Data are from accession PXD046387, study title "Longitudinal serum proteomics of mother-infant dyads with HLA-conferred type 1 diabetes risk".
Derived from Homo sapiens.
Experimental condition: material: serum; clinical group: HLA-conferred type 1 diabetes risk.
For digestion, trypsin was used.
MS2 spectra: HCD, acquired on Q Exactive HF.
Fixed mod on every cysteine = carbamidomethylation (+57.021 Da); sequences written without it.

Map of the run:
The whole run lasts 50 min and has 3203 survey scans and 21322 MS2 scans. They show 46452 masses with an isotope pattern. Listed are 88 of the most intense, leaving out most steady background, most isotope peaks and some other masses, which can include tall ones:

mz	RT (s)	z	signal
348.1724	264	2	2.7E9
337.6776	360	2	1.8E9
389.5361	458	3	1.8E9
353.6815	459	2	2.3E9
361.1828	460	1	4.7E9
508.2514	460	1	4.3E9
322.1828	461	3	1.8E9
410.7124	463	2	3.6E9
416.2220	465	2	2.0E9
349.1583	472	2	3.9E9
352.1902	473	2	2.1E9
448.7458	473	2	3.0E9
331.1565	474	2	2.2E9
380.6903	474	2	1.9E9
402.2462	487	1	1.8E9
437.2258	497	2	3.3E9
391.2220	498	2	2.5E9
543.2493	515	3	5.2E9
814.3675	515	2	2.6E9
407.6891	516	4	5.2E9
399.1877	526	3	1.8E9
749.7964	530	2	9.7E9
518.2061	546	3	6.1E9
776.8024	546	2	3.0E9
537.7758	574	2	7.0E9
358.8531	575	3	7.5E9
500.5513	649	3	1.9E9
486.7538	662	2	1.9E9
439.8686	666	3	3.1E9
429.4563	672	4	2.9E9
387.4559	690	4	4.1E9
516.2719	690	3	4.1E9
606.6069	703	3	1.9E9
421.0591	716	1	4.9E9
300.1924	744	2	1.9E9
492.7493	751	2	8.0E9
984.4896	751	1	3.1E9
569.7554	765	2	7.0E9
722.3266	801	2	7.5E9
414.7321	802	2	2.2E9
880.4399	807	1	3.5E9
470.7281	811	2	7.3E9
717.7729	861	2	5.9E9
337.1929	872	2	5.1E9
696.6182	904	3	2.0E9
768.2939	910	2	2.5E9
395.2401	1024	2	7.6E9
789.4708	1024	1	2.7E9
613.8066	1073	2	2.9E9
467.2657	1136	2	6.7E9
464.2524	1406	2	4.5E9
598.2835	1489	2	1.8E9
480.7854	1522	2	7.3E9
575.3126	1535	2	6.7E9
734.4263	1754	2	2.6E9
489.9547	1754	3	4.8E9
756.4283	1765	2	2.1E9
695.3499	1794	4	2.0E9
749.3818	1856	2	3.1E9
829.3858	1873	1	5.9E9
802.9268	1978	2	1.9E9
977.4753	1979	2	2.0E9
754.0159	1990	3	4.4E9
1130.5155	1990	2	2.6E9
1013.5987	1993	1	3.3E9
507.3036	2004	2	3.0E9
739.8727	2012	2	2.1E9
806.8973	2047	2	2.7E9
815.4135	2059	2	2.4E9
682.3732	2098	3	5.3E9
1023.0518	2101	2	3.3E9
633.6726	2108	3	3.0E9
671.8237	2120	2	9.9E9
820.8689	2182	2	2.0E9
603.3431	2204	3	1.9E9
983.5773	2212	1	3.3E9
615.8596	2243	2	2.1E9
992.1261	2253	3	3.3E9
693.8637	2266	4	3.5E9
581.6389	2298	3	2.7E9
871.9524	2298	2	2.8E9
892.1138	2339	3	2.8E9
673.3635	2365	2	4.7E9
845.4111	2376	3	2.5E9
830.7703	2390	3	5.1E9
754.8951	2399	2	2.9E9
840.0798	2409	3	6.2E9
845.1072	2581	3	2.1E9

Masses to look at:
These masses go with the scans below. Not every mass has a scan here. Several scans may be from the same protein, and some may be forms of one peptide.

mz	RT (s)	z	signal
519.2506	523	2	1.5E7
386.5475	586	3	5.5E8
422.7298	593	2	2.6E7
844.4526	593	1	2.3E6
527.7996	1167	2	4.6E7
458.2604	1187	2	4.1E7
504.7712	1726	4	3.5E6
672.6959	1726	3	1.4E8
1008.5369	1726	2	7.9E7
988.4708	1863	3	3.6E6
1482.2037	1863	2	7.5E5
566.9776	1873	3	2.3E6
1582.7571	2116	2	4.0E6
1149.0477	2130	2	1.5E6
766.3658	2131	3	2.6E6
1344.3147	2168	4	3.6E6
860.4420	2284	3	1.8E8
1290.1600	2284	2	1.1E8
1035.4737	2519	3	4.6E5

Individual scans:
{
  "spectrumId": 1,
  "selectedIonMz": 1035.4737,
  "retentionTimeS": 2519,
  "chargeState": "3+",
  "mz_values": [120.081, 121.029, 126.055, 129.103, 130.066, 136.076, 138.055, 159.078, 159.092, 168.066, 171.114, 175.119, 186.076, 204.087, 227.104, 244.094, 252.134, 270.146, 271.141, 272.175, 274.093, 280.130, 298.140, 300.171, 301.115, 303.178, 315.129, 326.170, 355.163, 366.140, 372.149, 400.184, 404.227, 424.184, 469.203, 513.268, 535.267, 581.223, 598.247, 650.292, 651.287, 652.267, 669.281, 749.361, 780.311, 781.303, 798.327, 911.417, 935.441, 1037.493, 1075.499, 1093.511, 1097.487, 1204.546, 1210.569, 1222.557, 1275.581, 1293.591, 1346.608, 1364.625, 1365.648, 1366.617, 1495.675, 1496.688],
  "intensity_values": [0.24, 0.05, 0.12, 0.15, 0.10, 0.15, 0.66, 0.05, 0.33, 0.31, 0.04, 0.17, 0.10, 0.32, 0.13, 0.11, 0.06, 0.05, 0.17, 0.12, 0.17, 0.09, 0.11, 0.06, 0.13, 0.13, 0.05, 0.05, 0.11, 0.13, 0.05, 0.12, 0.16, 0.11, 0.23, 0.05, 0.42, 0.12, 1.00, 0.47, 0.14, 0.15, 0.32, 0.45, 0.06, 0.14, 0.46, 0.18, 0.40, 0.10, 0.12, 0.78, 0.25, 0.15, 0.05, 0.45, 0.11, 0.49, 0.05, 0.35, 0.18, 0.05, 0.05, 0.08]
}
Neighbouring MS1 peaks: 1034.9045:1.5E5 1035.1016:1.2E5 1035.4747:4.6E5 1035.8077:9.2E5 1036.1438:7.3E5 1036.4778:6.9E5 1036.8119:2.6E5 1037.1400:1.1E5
Interpretation: (-17.03)-QSVGNEAEIWLGLNDMAAEGTWVDMTGAR
Assignment confidence: 99%
Next best: none
Protein: Tetranectin (CLEC3B, P05452)
Marked peaks:
- y1, 175.119
- y3, 303.178
- y4, 404.227
- y5, 535.267
- y6, 650.292
- y7, 749.361
- y8, 935.441
- y10, 1093.511
- y11, 1222.557
- y12, 1293.591
- y13, 1364.625
- y14, 1495.675
- b3, 298.140
- b4, 355.163
- b5, 469.203
- b6, 598.247
- b7, 669.281
- b8, 798.327
- b9, 911.417
- b10, 1097.487
- b11, 1210.569
- y10-18, 1075.499
- y11-18, 1204.546
- y12-18, 1275.581
- y13-18, 1346.608
- y25-18^2+, 1366.617
- b3-18, 280.130
- b6-17, 581.223
- b8-18, 780.311
- b8-17, 781.303
- a3, 270.146
- internal GT, 159.078
- internal LG, 171.114
- internal NE, 244.094
- internal VGN, 271.141
- internal IW-28, 272.175
- internal IW, 300.171
- internal GNE, 301.115
- internal NEA, 315.129
- internal GNEA, 372.149
- internal VGNE, 400.184
- W immonium, 159.092
- y14 isotope, 1496.688

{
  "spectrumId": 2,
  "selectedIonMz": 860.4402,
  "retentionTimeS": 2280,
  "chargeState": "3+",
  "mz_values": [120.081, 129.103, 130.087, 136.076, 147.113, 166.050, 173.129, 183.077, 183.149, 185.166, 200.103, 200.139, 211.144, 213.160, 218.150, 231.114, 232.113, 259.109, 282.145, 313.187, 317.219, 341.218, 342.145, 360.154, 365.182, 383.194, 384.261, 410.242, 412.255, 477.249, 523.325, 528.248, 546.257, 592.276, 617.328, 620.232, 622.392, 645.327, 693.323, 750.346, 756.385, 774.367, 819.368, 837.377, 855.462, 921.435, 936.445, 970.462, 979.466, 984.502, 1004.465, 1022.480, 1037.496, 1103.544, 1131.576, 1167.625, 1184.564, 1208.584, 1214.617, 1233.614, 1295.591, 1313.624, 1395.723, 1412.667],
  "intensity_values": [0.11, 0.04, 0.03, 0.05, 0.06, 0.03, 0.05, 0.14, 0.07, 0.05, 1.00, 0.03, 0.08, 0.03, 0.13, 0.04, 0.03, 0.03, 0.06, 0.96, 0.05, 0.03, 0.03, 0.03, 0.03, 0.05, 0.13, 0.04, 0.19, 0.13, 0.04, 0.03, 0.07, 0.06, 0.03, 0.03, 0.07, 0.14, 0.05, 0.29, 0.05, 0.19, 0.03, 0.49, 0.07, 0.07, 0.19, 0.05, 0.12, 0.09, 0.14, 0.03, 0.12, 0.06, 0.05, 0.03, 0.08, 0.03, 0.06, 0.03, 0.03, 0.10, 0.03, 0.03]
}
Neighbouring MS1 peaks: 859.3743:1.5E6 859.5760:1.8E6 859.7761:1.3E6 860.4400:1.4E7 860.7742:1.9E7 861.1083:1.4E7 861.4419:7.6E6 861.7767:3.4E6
Interpretation: AQLVPLPPSTYVEFTVSGTDCVAK
Assignment confidence: 99%
Next best: none
Protein: Alpha-2-HS-glycoprotein (AHSG, P02765)
Marked peaks:
- y1, 147.113
- y2, 218.150
- y3, 317.219
- y4, 477.249
- y5, 592.276
- y6, 693.323
- y7, 750.346
- y8, 837.377
- y9, 936.445
- y10, 1037.496
- y11, 1184.564
- y13, 1412.667
- y18^2+, 979.466
- y21^3+, 756.385
- b2, 200.103
- b3, 313.187
- b4, 412.255
- b6, 622.392
- y1-18, 129.103
- y1-17, 130.087
- y2-18, 200.139
- y8-18, 819.368
- y12-18, 1295.591
- y18-18^2+, 970.462
- b2-17, 183.077
- a4, 384.261
- internal PL-28, 183.149
- internal LV-28, 185.166
- internal PL, 211.144
- internal LV, 213.160
- internal PPS, 282.145
- internal QLV, 341.218
- internal PPST, 383.194
- internal PPSTY, 546.257
- internal PPSTYV, 645.327
- F immonium, 120.081
- Y immonium, 136.076

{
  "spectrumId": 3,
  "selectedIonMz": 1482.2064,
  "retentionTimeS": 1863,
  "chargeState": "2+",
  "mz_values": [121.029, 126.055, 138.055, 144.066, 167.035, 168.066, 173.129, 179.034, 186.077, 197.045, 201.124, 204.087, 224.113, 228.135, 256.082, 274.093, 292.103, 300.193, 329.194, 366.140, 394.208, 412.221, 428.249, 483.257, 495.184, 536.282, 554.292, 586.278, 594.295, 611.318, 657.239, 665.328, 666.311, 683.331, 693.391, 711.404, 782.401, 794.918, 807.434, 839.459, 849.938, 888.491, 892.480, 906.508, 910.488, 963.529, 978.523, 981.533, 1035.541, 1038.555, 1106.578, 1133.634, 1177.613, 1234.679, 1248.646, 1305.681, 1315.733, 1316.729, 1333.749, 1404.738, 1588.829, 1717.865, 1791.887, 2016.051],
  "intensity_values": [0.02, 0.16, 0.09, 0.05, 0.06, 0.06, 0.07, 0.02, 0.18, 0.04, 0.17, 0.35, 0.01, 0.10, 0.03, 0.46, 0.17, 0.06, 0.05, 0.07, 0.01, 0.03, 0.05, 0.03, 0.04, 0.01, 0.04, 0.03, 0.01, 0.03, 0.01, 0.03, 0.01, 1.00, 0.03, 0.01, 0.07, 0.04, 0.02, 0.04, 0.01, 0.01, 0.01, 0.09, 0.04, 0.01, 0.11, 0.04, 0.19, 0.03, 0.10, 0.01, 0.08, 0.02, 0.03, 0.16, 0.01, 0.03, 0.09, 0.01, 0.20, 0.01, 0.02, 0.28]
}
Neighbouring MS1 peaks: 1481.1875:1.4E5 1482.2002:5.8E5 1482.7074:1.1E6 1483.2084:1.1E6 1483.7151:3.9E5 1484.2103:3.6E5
Interpretation: TVVQPSVGAAAGPVVPPCPGR plus O-linked sugar of composition HexNAc1Hex1NeuAc2 (+947.323 Da), site not determined
Assignment confidence: 90%
Next best: none
Protein: Alpha-2-HS-glycoprotein (AHSG, P02765)
Marked peaks:
- y3, 329.194
- y5, 586.278
- y6, 683.331
- y7, 782.401
- y9, 978.523
- y10, 1035.541
- y11, 1106.578
- y12, 1177.613
- y13, 1248.646
- y14, 1305.681
- y15, 1404.738
- y17, 1588.829
- y17^2+, 794.918
- b2, 201.124
- b3, 300.193
- b4, 428.249
- b7, 711.404
- b9, 839.459
- b10, 910.488
- b11, 981.533
- b12, 1038.555
- b14, 1234.679
- b15, 1333.749
- y6-17, 666.311
- y18-18^2+, 849.938
- b7-18, 693.391
- b10-18, 892.480
- b11-18, 963.529
- b15-18, 1315.733
- b15-17, 1316.729
- a2, 173.129
- HexNAc fragment, 138.055
- HexNAc fragment, 144.066
- HexNAc-2H2O, 168.066
- HexNAc-H2O, 186.077
- HexNAc, 204.087
- NeuAc-H2O, 274.093
- NeuAc, 292.103
- HexHexNAc, 366.140
- HexHexNAcNeuAc, 657.239
- Y0, 2016.051
- internal VQ, 228.135
- internal VQPS, 412.221
- internal PSVGAA, 483.257

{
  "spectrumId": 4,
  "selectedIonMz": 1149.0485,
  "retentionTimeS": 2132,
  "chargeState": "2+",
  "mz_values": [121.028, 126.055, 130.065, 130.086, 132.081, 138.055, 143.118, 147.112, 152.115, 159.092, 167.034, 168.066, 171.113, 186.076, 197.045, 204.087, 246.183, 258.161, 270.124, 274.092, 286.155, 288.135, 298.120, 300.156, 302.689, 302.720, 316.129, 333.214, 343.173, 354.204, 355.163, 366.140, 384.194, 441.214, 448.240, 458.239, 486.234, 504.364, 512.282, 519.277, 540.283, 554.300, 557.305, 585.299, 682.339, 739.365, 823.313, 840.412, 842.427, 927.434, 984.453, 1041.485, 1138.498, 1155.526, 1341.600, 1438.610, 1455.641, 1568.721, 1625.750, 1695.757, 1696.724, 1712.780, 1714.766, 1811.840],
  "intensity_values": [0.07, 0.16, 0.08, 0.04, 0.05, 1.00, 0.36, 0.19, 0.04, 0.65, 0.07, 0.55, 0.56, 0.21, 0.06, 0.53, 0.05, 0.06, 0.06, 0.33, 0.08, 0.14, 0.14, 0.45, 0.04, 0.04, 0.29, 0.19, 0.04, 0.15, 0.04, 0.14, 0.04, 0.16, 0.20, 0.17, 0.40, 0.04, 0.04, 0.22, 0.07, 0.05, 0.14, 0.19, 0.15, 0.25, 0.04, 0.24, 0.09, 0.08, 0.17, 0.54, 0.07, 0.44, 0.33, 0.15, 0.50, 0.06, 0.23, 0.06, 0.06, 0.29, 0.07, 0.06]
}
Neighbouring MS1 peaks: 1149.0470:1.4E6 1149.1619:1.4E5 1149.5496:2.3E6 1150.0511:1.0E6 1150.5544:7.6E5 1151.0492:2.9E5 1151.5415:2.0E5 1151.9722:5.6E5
Interpretation: GLEWVSGINWNGGSTGYADSVK
Assignment confidence: 99%
Next best: none
Protein: Immunoglobulin heavy variable 3-20 (IGHV3-20, A0A0C4DH32)
Marked peaks:
- y1, 147.112
- y2, 246.183
- y3, 333.214
- y4, 448.240
- y5, 519.277
- y6, 682.339
- y7, 739.365
- y8, 840.412
- y9, 927.434
- y10, 984.453
- y11, 1041.485
- y12, 1155.526
- y13, 1341.600
- y14, 1455.641
- y15, 1568.721
- y16, 1625.750
- y17, 1712.780
- y18, 1811.840
- b2, 171.113
- b3, 300.156
- b4, 486.234
- b5, 585.299
- b8, 842.427
- y1-17, 130.086
- y12-17, 1138.498
- y14-17, 1438.610
- y17-17, 1695.757
- a2, 143.118
- a4, 458.239
- a5, 557.305
- internal WV-28, 258.161
- internal WV, 286.155
- internal EW-28, 288.135
- internal EW-18, 298.120
- internal EW, 316.129
- W immonium, 159.092

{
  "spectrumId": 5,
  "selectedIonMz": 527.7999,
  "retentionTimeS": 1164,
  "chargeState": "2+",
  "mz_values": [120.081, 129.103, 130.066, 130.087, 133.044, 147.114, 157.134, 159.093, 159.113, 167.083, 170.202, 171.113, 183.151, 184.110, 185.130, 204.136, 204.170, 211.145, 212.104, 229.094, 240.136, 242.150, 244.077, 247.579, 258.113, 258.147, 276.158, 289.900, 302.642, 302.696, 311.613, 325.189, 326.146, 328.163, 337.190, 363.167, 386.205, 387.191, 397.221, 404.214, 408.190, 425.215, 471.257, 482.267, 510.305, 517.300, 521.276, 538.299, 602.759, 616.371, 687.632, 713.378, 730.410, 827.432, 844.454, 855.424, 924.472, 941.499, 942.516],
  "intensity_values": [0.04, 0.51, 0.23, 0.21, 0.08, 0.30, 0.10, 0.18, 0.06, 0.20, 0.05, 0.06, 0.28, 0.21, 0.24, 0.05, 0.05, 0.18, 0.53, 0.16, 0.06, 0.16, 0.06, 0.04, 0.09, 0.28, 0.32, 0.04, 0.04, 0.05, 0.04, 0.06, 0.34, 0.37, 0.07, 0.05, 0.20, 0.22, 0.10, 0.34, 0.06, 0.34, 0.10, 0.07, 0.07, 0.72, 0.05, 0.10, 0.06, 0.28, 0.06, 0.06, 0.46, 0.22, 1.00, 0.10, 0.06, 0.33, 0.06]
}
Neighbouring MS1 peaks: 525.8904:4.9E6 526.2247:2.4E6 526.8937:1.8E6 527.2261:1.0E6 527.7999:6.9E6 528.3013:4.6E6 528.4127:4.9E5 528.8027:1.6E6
Interpretation: LPNNVLQEK
Assignment confidence: 99%
Next best: none
Protein: Afamin (AFM, P43652)
Marked peaks:
- y1, 147.114
- y2, 276.158
- y3, 404.214
- y4, 517.300
- y5, 616.371
- y6, 730.410
- y7, 844.454
- y8, 941.499
- y8^2+, 471.257
- b2, 211.145
- b3, 325.189
- b5, 538.299
- y1-18, 129.103
- y1-17, 130.087
- y2-18, 258.147
- y3-18, 386.205
- y3-17, 387.191
- y6-17, 713.378
- y7-17, 827.432
- y8-17, 924.472
- b5-17, 521.276
- a2, 183.151
- a5, 510.305
- internal PN-28, 184.110
- internal PN, 212.104
- internal NN, 229.094
- internal LQ, 242.150
- internal PNN, 326.146
- internal NNV, 328.163
- internal PNNV, 425.215

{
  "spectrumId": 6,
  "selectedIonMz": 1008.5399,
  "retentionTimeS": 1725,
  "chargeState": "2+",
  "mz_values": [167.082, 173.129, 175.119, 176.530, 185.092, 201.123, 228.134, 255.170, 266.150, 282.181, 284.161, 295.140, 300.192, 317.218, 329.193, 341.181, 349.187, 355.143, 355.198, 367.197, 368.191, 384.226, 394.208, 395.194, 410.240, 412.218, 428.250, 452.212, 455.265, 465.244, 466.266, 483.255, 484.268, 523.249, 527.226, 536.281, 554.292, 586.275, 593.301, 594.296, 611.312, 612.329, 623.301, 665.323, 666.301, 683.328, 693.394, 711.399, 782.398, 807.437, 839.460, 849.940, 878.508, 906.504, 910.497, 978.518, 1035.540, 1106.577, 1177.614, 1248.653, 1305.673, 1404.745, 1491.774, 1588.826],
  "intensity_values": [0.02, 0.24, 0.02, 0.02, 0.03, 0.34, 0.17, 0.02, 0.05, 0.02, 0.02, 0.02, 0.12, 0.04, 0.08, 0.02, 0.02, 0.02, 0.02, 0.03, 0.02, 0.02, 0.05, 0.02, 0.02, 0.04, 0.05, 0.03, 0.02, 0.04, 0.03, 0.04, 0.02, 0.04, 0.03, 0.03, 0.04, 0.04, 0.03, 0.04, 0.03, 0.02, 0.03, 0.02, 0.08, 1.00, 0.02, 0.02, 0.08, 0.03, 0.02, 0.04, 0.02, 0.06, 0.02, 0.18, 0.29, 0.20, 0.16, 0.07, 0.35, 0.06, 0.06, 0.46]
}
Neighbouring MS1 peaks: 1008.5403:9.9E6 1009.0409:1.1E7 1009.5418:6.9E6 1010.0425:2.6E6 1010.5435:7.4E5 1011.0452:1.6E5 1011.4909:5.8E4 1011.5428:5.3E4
Interpretation: TVVQPSVGAAAGPVVPPCPGR
Assignment confidence: 99%
Next best: none
Protein: Alpha-2-HS-glycoprotein (AHSG, P02765)
Marked peaks:
- y1, 175.119
- y3, 329.193
- y5, 586.275
- y6, 683.328
- y7, 782.398
- y9, 978.518
- y10, 1035.540
- y11, 1106.577
- y12, 1177.614
- y13, 1248.653
- y14, 1305.673
- y15, 1404.745
- y16, 1491.774
- y17, 1588.826
- b2, 201.123
- b3, 300.192
- b4, 428.250
- b6, 612.329
- b7, 711.399
- b9, 839.460
- b10, 910.497
- y6-17, 666.301
- y18-18^2+, 849.940
- b3-18, 282.181
- b4-18, 410.240
- b7-18, 693.394
- a2, 173.129
- internal PS-18, 167.082
- internal PS, 185.092
- internal VQ, 228.134
- internal PSV-18, 266.150
- internal PSV, 284.161
- internal PSVG, 341.181
- internal PPC, 355.143
- internal VQPS, 412.218
- internal PSVGAA, 483.255

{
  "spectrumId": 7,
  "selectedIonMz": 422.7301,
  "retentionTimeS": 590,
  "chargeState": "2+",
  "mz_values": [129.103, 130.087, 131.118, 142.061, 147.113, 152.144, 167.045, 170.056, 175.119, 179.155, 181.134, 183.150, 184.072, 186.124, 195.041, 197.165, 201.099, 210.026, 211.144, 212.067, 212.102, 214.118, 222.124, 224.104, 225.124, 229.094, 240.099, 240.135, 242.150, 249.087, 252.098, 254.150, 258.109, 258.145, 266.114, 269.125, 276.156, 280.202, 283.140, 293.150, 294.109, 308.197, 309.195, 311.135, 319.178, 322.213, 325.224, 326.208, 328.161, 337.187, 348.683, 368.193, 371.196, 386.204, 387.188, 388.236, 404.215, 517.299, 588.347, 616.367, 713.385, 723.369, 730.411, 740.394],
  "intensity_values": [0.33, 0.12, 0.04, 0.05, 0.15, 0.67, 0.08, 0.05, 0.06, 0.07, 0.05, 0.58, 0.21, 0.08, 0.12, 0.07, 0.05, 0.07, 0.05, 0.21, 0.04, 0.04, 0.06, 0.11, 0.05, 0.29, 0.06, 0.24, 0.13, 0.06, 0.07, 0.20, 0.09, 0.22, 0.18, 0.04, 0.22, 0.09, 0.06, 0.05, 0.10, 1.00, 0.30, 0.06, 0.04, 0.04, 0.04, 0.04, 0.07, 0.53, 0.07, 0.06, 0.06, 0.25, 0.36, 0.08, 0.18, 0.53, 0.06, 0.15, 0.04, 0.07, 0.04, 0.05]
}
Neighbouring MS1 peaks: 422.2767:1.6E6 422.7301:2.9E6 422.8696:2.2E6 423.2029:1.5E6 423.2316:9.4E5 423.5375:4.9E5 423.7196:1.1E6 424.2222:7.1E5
Relative to scan 5, the neutral mass is about 210.14 Da lighter. Shared peaks include scan 5's y1, y2, y3, y4, y5 and y6. Shifted by that mass: scan 5's b5 to 328.161 (b3 here).
Interpretation: NNVLQEK
Assignment confidence: 99%
Next best: none
Protein: Afamin (AFM, P43652)
Marked peaks:
- y1, 147.113
- y2, 276.156
- y3, 404.215
- y4, 517.299
- y5, 616.367
- y6, 730.411
- b2, 229.094
- b3, 328.161
- y1-18, 129.103
- y1-17, 130.087
- y2-18, 258.145
- y3-18, 386.204
- y3-17, 387.188
- y6-17, 713.385
- b2-17, 212.067
- b3-17, 311.135
- a2, 201.099
- internal LQE, 371.196

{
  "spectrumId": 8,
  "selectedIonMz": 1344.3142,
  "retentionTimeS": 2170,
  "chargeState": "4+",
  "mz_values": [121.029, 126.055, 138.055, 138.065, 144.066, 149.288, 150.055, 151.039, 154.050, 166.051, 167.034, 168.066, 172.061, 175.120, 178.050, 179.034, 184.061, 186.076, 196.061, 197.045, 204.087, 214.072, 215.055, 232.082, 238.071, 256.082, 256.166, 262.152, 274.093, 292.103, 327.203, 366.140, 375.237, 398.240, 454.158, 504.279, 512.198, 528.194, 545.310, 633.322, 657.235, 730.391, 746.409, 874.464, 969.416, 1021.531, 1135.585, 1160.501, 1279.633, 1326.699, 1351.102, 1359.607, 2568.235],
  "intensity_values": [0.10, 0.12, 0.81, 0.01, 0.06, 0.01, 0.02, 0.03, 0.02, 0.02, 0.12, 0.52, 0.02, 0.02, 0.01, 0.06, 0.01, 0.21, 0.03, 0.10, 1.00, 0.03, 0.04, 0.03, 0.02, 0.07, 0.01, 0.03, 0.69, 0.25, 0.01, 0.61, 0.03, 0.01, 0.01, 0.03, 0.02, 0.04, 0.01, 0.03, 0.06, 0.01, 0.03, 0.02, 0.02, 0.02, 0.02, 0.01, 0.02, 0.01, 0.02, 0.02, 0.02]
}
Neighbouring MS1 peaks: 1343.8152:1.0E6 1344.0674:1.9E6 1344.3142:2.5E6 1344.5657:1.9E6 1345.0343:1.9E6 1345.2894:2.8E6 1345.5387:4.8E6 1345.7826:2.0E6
Interpretation: no reliable match

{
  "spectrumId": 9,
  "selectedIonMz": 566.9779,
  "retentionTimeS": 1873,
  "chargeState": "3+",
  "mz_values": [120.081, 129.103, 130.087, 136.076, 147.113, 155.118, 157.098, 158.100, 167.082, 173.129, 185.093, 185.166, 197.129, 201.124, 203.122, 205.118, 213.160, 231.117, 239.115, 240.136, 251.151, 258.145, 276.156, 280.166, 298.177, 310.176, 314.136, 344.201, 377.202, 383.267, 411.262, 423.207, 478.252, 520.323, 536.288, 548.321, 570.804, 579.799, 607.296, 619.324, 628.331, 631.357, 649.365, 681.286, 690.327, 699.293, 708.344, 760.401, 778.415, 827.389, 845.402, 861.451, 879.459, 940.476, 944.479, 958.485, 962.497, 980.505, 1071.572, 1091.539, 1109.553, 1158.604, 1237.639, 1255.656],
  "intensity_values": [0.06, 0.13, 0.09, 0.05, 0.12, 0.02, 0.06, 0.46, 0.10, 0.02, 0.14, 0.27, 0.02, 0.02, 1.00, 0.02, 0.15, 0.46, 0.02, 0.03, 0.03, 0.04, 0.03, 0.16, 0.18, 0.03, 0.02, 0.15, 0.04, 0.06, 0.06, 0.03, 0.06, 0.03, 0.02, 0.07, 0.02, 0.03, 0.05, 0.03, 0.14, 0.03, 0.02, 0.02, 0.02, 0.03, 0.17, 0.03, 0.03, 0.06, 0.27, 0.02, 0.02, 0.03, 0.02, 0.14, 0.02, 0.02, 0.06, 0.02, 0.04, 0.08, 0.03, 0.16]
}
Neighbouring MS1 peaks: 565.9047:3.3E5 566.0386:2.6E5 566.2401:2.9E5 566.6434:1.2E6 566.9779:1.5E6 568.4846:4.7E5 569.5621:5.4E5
Interpretation: unidentified

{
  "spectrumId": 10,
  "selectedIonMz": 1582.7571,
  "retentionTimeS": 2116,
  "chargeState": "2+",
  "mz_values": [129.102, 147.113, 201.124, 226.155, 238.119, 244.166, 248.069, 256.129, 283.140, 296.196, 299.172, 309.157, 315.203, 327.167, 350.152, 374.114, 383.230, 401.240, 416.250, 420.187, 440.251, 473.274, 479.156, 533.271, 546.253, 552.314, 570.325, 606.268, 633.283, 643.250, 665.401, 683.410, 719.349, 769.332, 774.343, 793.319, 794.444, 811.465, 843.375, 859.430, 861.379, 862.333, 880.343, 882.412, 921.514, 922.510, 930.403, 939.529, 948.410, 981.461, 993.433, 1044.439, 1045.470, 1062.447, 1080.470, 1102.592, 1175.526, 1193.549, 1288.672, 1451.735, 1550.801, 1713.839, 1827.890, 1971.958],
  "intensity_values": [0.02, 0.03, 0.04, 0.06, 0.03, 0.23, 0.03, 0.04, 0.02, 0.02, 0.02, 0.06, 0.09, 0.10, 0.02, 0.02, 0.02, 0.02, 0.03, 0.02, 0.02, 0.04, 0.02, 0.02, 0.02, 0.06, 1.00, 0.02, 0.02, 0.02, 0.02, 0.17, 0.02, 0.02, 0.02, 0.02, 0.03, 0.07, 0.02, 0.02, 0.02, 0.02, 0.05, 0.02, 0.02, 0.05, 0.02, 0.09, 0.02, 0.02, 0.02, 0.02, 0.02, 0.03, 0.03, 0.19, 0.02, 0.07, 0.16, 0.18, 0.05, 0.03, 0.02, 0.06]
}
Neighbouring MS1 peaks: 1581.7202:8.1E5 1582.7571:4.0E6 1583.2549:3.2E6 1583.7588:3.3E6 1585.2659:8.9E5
Interpretation: VTISCSGSSSNIGSNYVYWYQQLPGTAPK
Assignment confidence: 99%
Next best: none
Protein: Immunoglobulin lambda variable 1-47 (IGLV1-47, P01700)
Marked peaks:
- y1, 147.113
- y2, 244.166
- y3, 315.203
- y4, 416.250
- y5, 473.274
- y6, 570.325
- y7, 683.410
- y8, 811.465
- y9, 939.529
- y10, 1102.592
- y11, 1288.672
- y12, 1451.735
- y13, 1550.801
- y17, 1971.958
- b2, 201.124
- b4, 401.240
- b11, 1080.470
- b12, 1193.549
- y1-18, 129.102
- y2-18, 226.155
- y6-18, 552.314
- y7-18, 665.401
- y8-17, 794.444
- y9-18, 921.514
- b3-18, 296.196
- b4-18, 383.230
- b8-18, 774.343
- b9-18, 861.379
- b10-18, 948.410
- b11-18, 1062.447
- internal PGT-18, 238.119
- internal SC, 248.069
- internal PGT, 256.129
- internal PGTA, 327.167
- internal YW, 350.152
- internal YQQ, 420.187
- internal YQQL, 533.271
- internal WYQQ, 606.268

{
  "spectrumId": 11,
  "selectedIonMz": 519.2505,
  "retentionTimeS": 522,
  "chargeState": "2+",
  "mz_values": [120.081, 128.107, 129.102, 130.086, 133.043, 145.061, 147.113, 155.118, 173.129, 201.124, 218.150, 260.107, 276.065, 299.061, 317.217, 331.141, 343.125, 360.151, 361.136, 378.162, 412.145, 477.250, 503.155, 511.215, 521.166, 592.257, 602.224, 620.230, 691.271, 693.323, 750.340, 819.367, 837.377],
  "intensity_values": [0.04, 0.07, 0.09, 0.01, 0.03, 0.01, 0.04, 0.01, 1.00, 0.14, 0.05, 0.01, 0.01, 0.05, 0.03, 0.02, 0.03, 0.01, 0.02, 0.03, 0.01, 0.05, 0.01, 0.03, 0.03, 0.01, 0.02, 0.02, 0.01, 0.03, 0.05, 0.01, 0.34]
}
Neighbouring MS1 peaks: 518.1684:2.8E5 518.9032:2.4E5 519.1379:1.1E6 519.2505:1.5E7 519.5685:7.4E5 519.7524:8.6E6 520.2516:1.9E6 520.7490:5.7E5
Compared with scan 2, this peptide measures about 1541.81 Da lighter. Recurring here: scan 2's y1, y2, y3, y4, y6, y7 and y8.
Interpretation: TVSGTDCVAK
Assignment confidence: 99%
Next best: none
Protein: Alpha-2-HS-glycoprotein (AHSG, P02765)
Marked peaks:
- y1, 147.113
- y2, 218.150
- y3, 317.217
- y4, 477.250
- y6, 693.323
- y7, 750.340
- y8, 837.377
- b2, 201.124
- y1-18, 129.102
- y1-17, 130.086
- y8-18, 819.367
- a2, 173.129
- internal SG, 145.061
- internal CV, 260.107
- internal DC, 276.065
- internal CVA, 331.141
- internal SGTD, 361.136
- C(cam) immonium, 133.043

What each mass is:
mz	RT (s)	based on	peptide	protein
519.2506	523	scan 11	TVSGTDCVAK	AHSG
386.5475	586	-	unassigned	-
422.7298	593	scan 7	NNVLQEK	AFM
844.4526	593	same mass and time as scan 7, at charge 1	NNVLQEK	AFM
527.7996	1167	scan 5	LPNNVLQEK	AFM
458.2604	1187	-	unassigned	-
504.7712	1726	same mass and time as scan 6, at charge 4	TVVQPSVGAAAGPVVPPCPGR	AHSG
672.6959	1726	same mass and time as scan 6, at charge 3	TVVQPSVGAAAGPVVPPCPGR	AHSG
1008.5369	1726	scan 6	TVVQPSVGAAAGPVVPPCPGR	AHSG
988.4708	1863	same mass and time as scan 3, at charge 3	TVVQPSVGAAAGPVVPPCPGR, carrying O-linked sugar of composition HexNAc1Hex1NeuAc2 (+947.323 Da) at an undetermined site	AHSG
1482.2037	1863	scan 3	TVVQPSVGAAAGPVVPPCPGR plus O-linked sugar of composition HexNAc1Hex1NeuAc2 (+947.323 Da), site not determined	AHSG
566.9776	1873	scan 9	unassigned	-
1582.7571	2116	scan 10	VTISCSGSSSNIGSNYVYWYQQLPGTAPK	IGLV1-47
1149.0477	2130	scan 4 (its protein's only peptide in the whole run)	GLEWVSGINWNGGSTGYADSVK	IGHV3-20 (rests on one peptide)
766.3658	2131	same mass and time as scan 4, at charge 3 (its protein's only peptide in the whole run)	GLEWVSGINWNGGSTGYADSVK	IGHV3-20 (rests on one peptide)
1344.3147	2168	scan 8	unassigned	-
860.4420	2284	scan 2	AQLVPLPPSTYVEFTVSGTDCVAK	AHSG
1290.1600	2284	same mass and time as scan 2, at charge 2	AQLVPLPPSTYVEFTVSGTDCVAK	AHSG
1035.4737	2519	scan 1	(-17.03)-QSVGNEAEIWLGLNDMAAEGTWVDMTGAR	CLEC3B

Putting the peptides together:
- Scans 2, 3, 6 and 11: 3 peptides of Alpha-2-HS-glycoprotein (AHSG, P02765). These scans cover residues 188-211 and 341-361 of its 367 residues.
- Scans 5 and 7: 2 peptides of Afamin (AFM, P43652). These scans cover residues 89-97 of its 599 residues.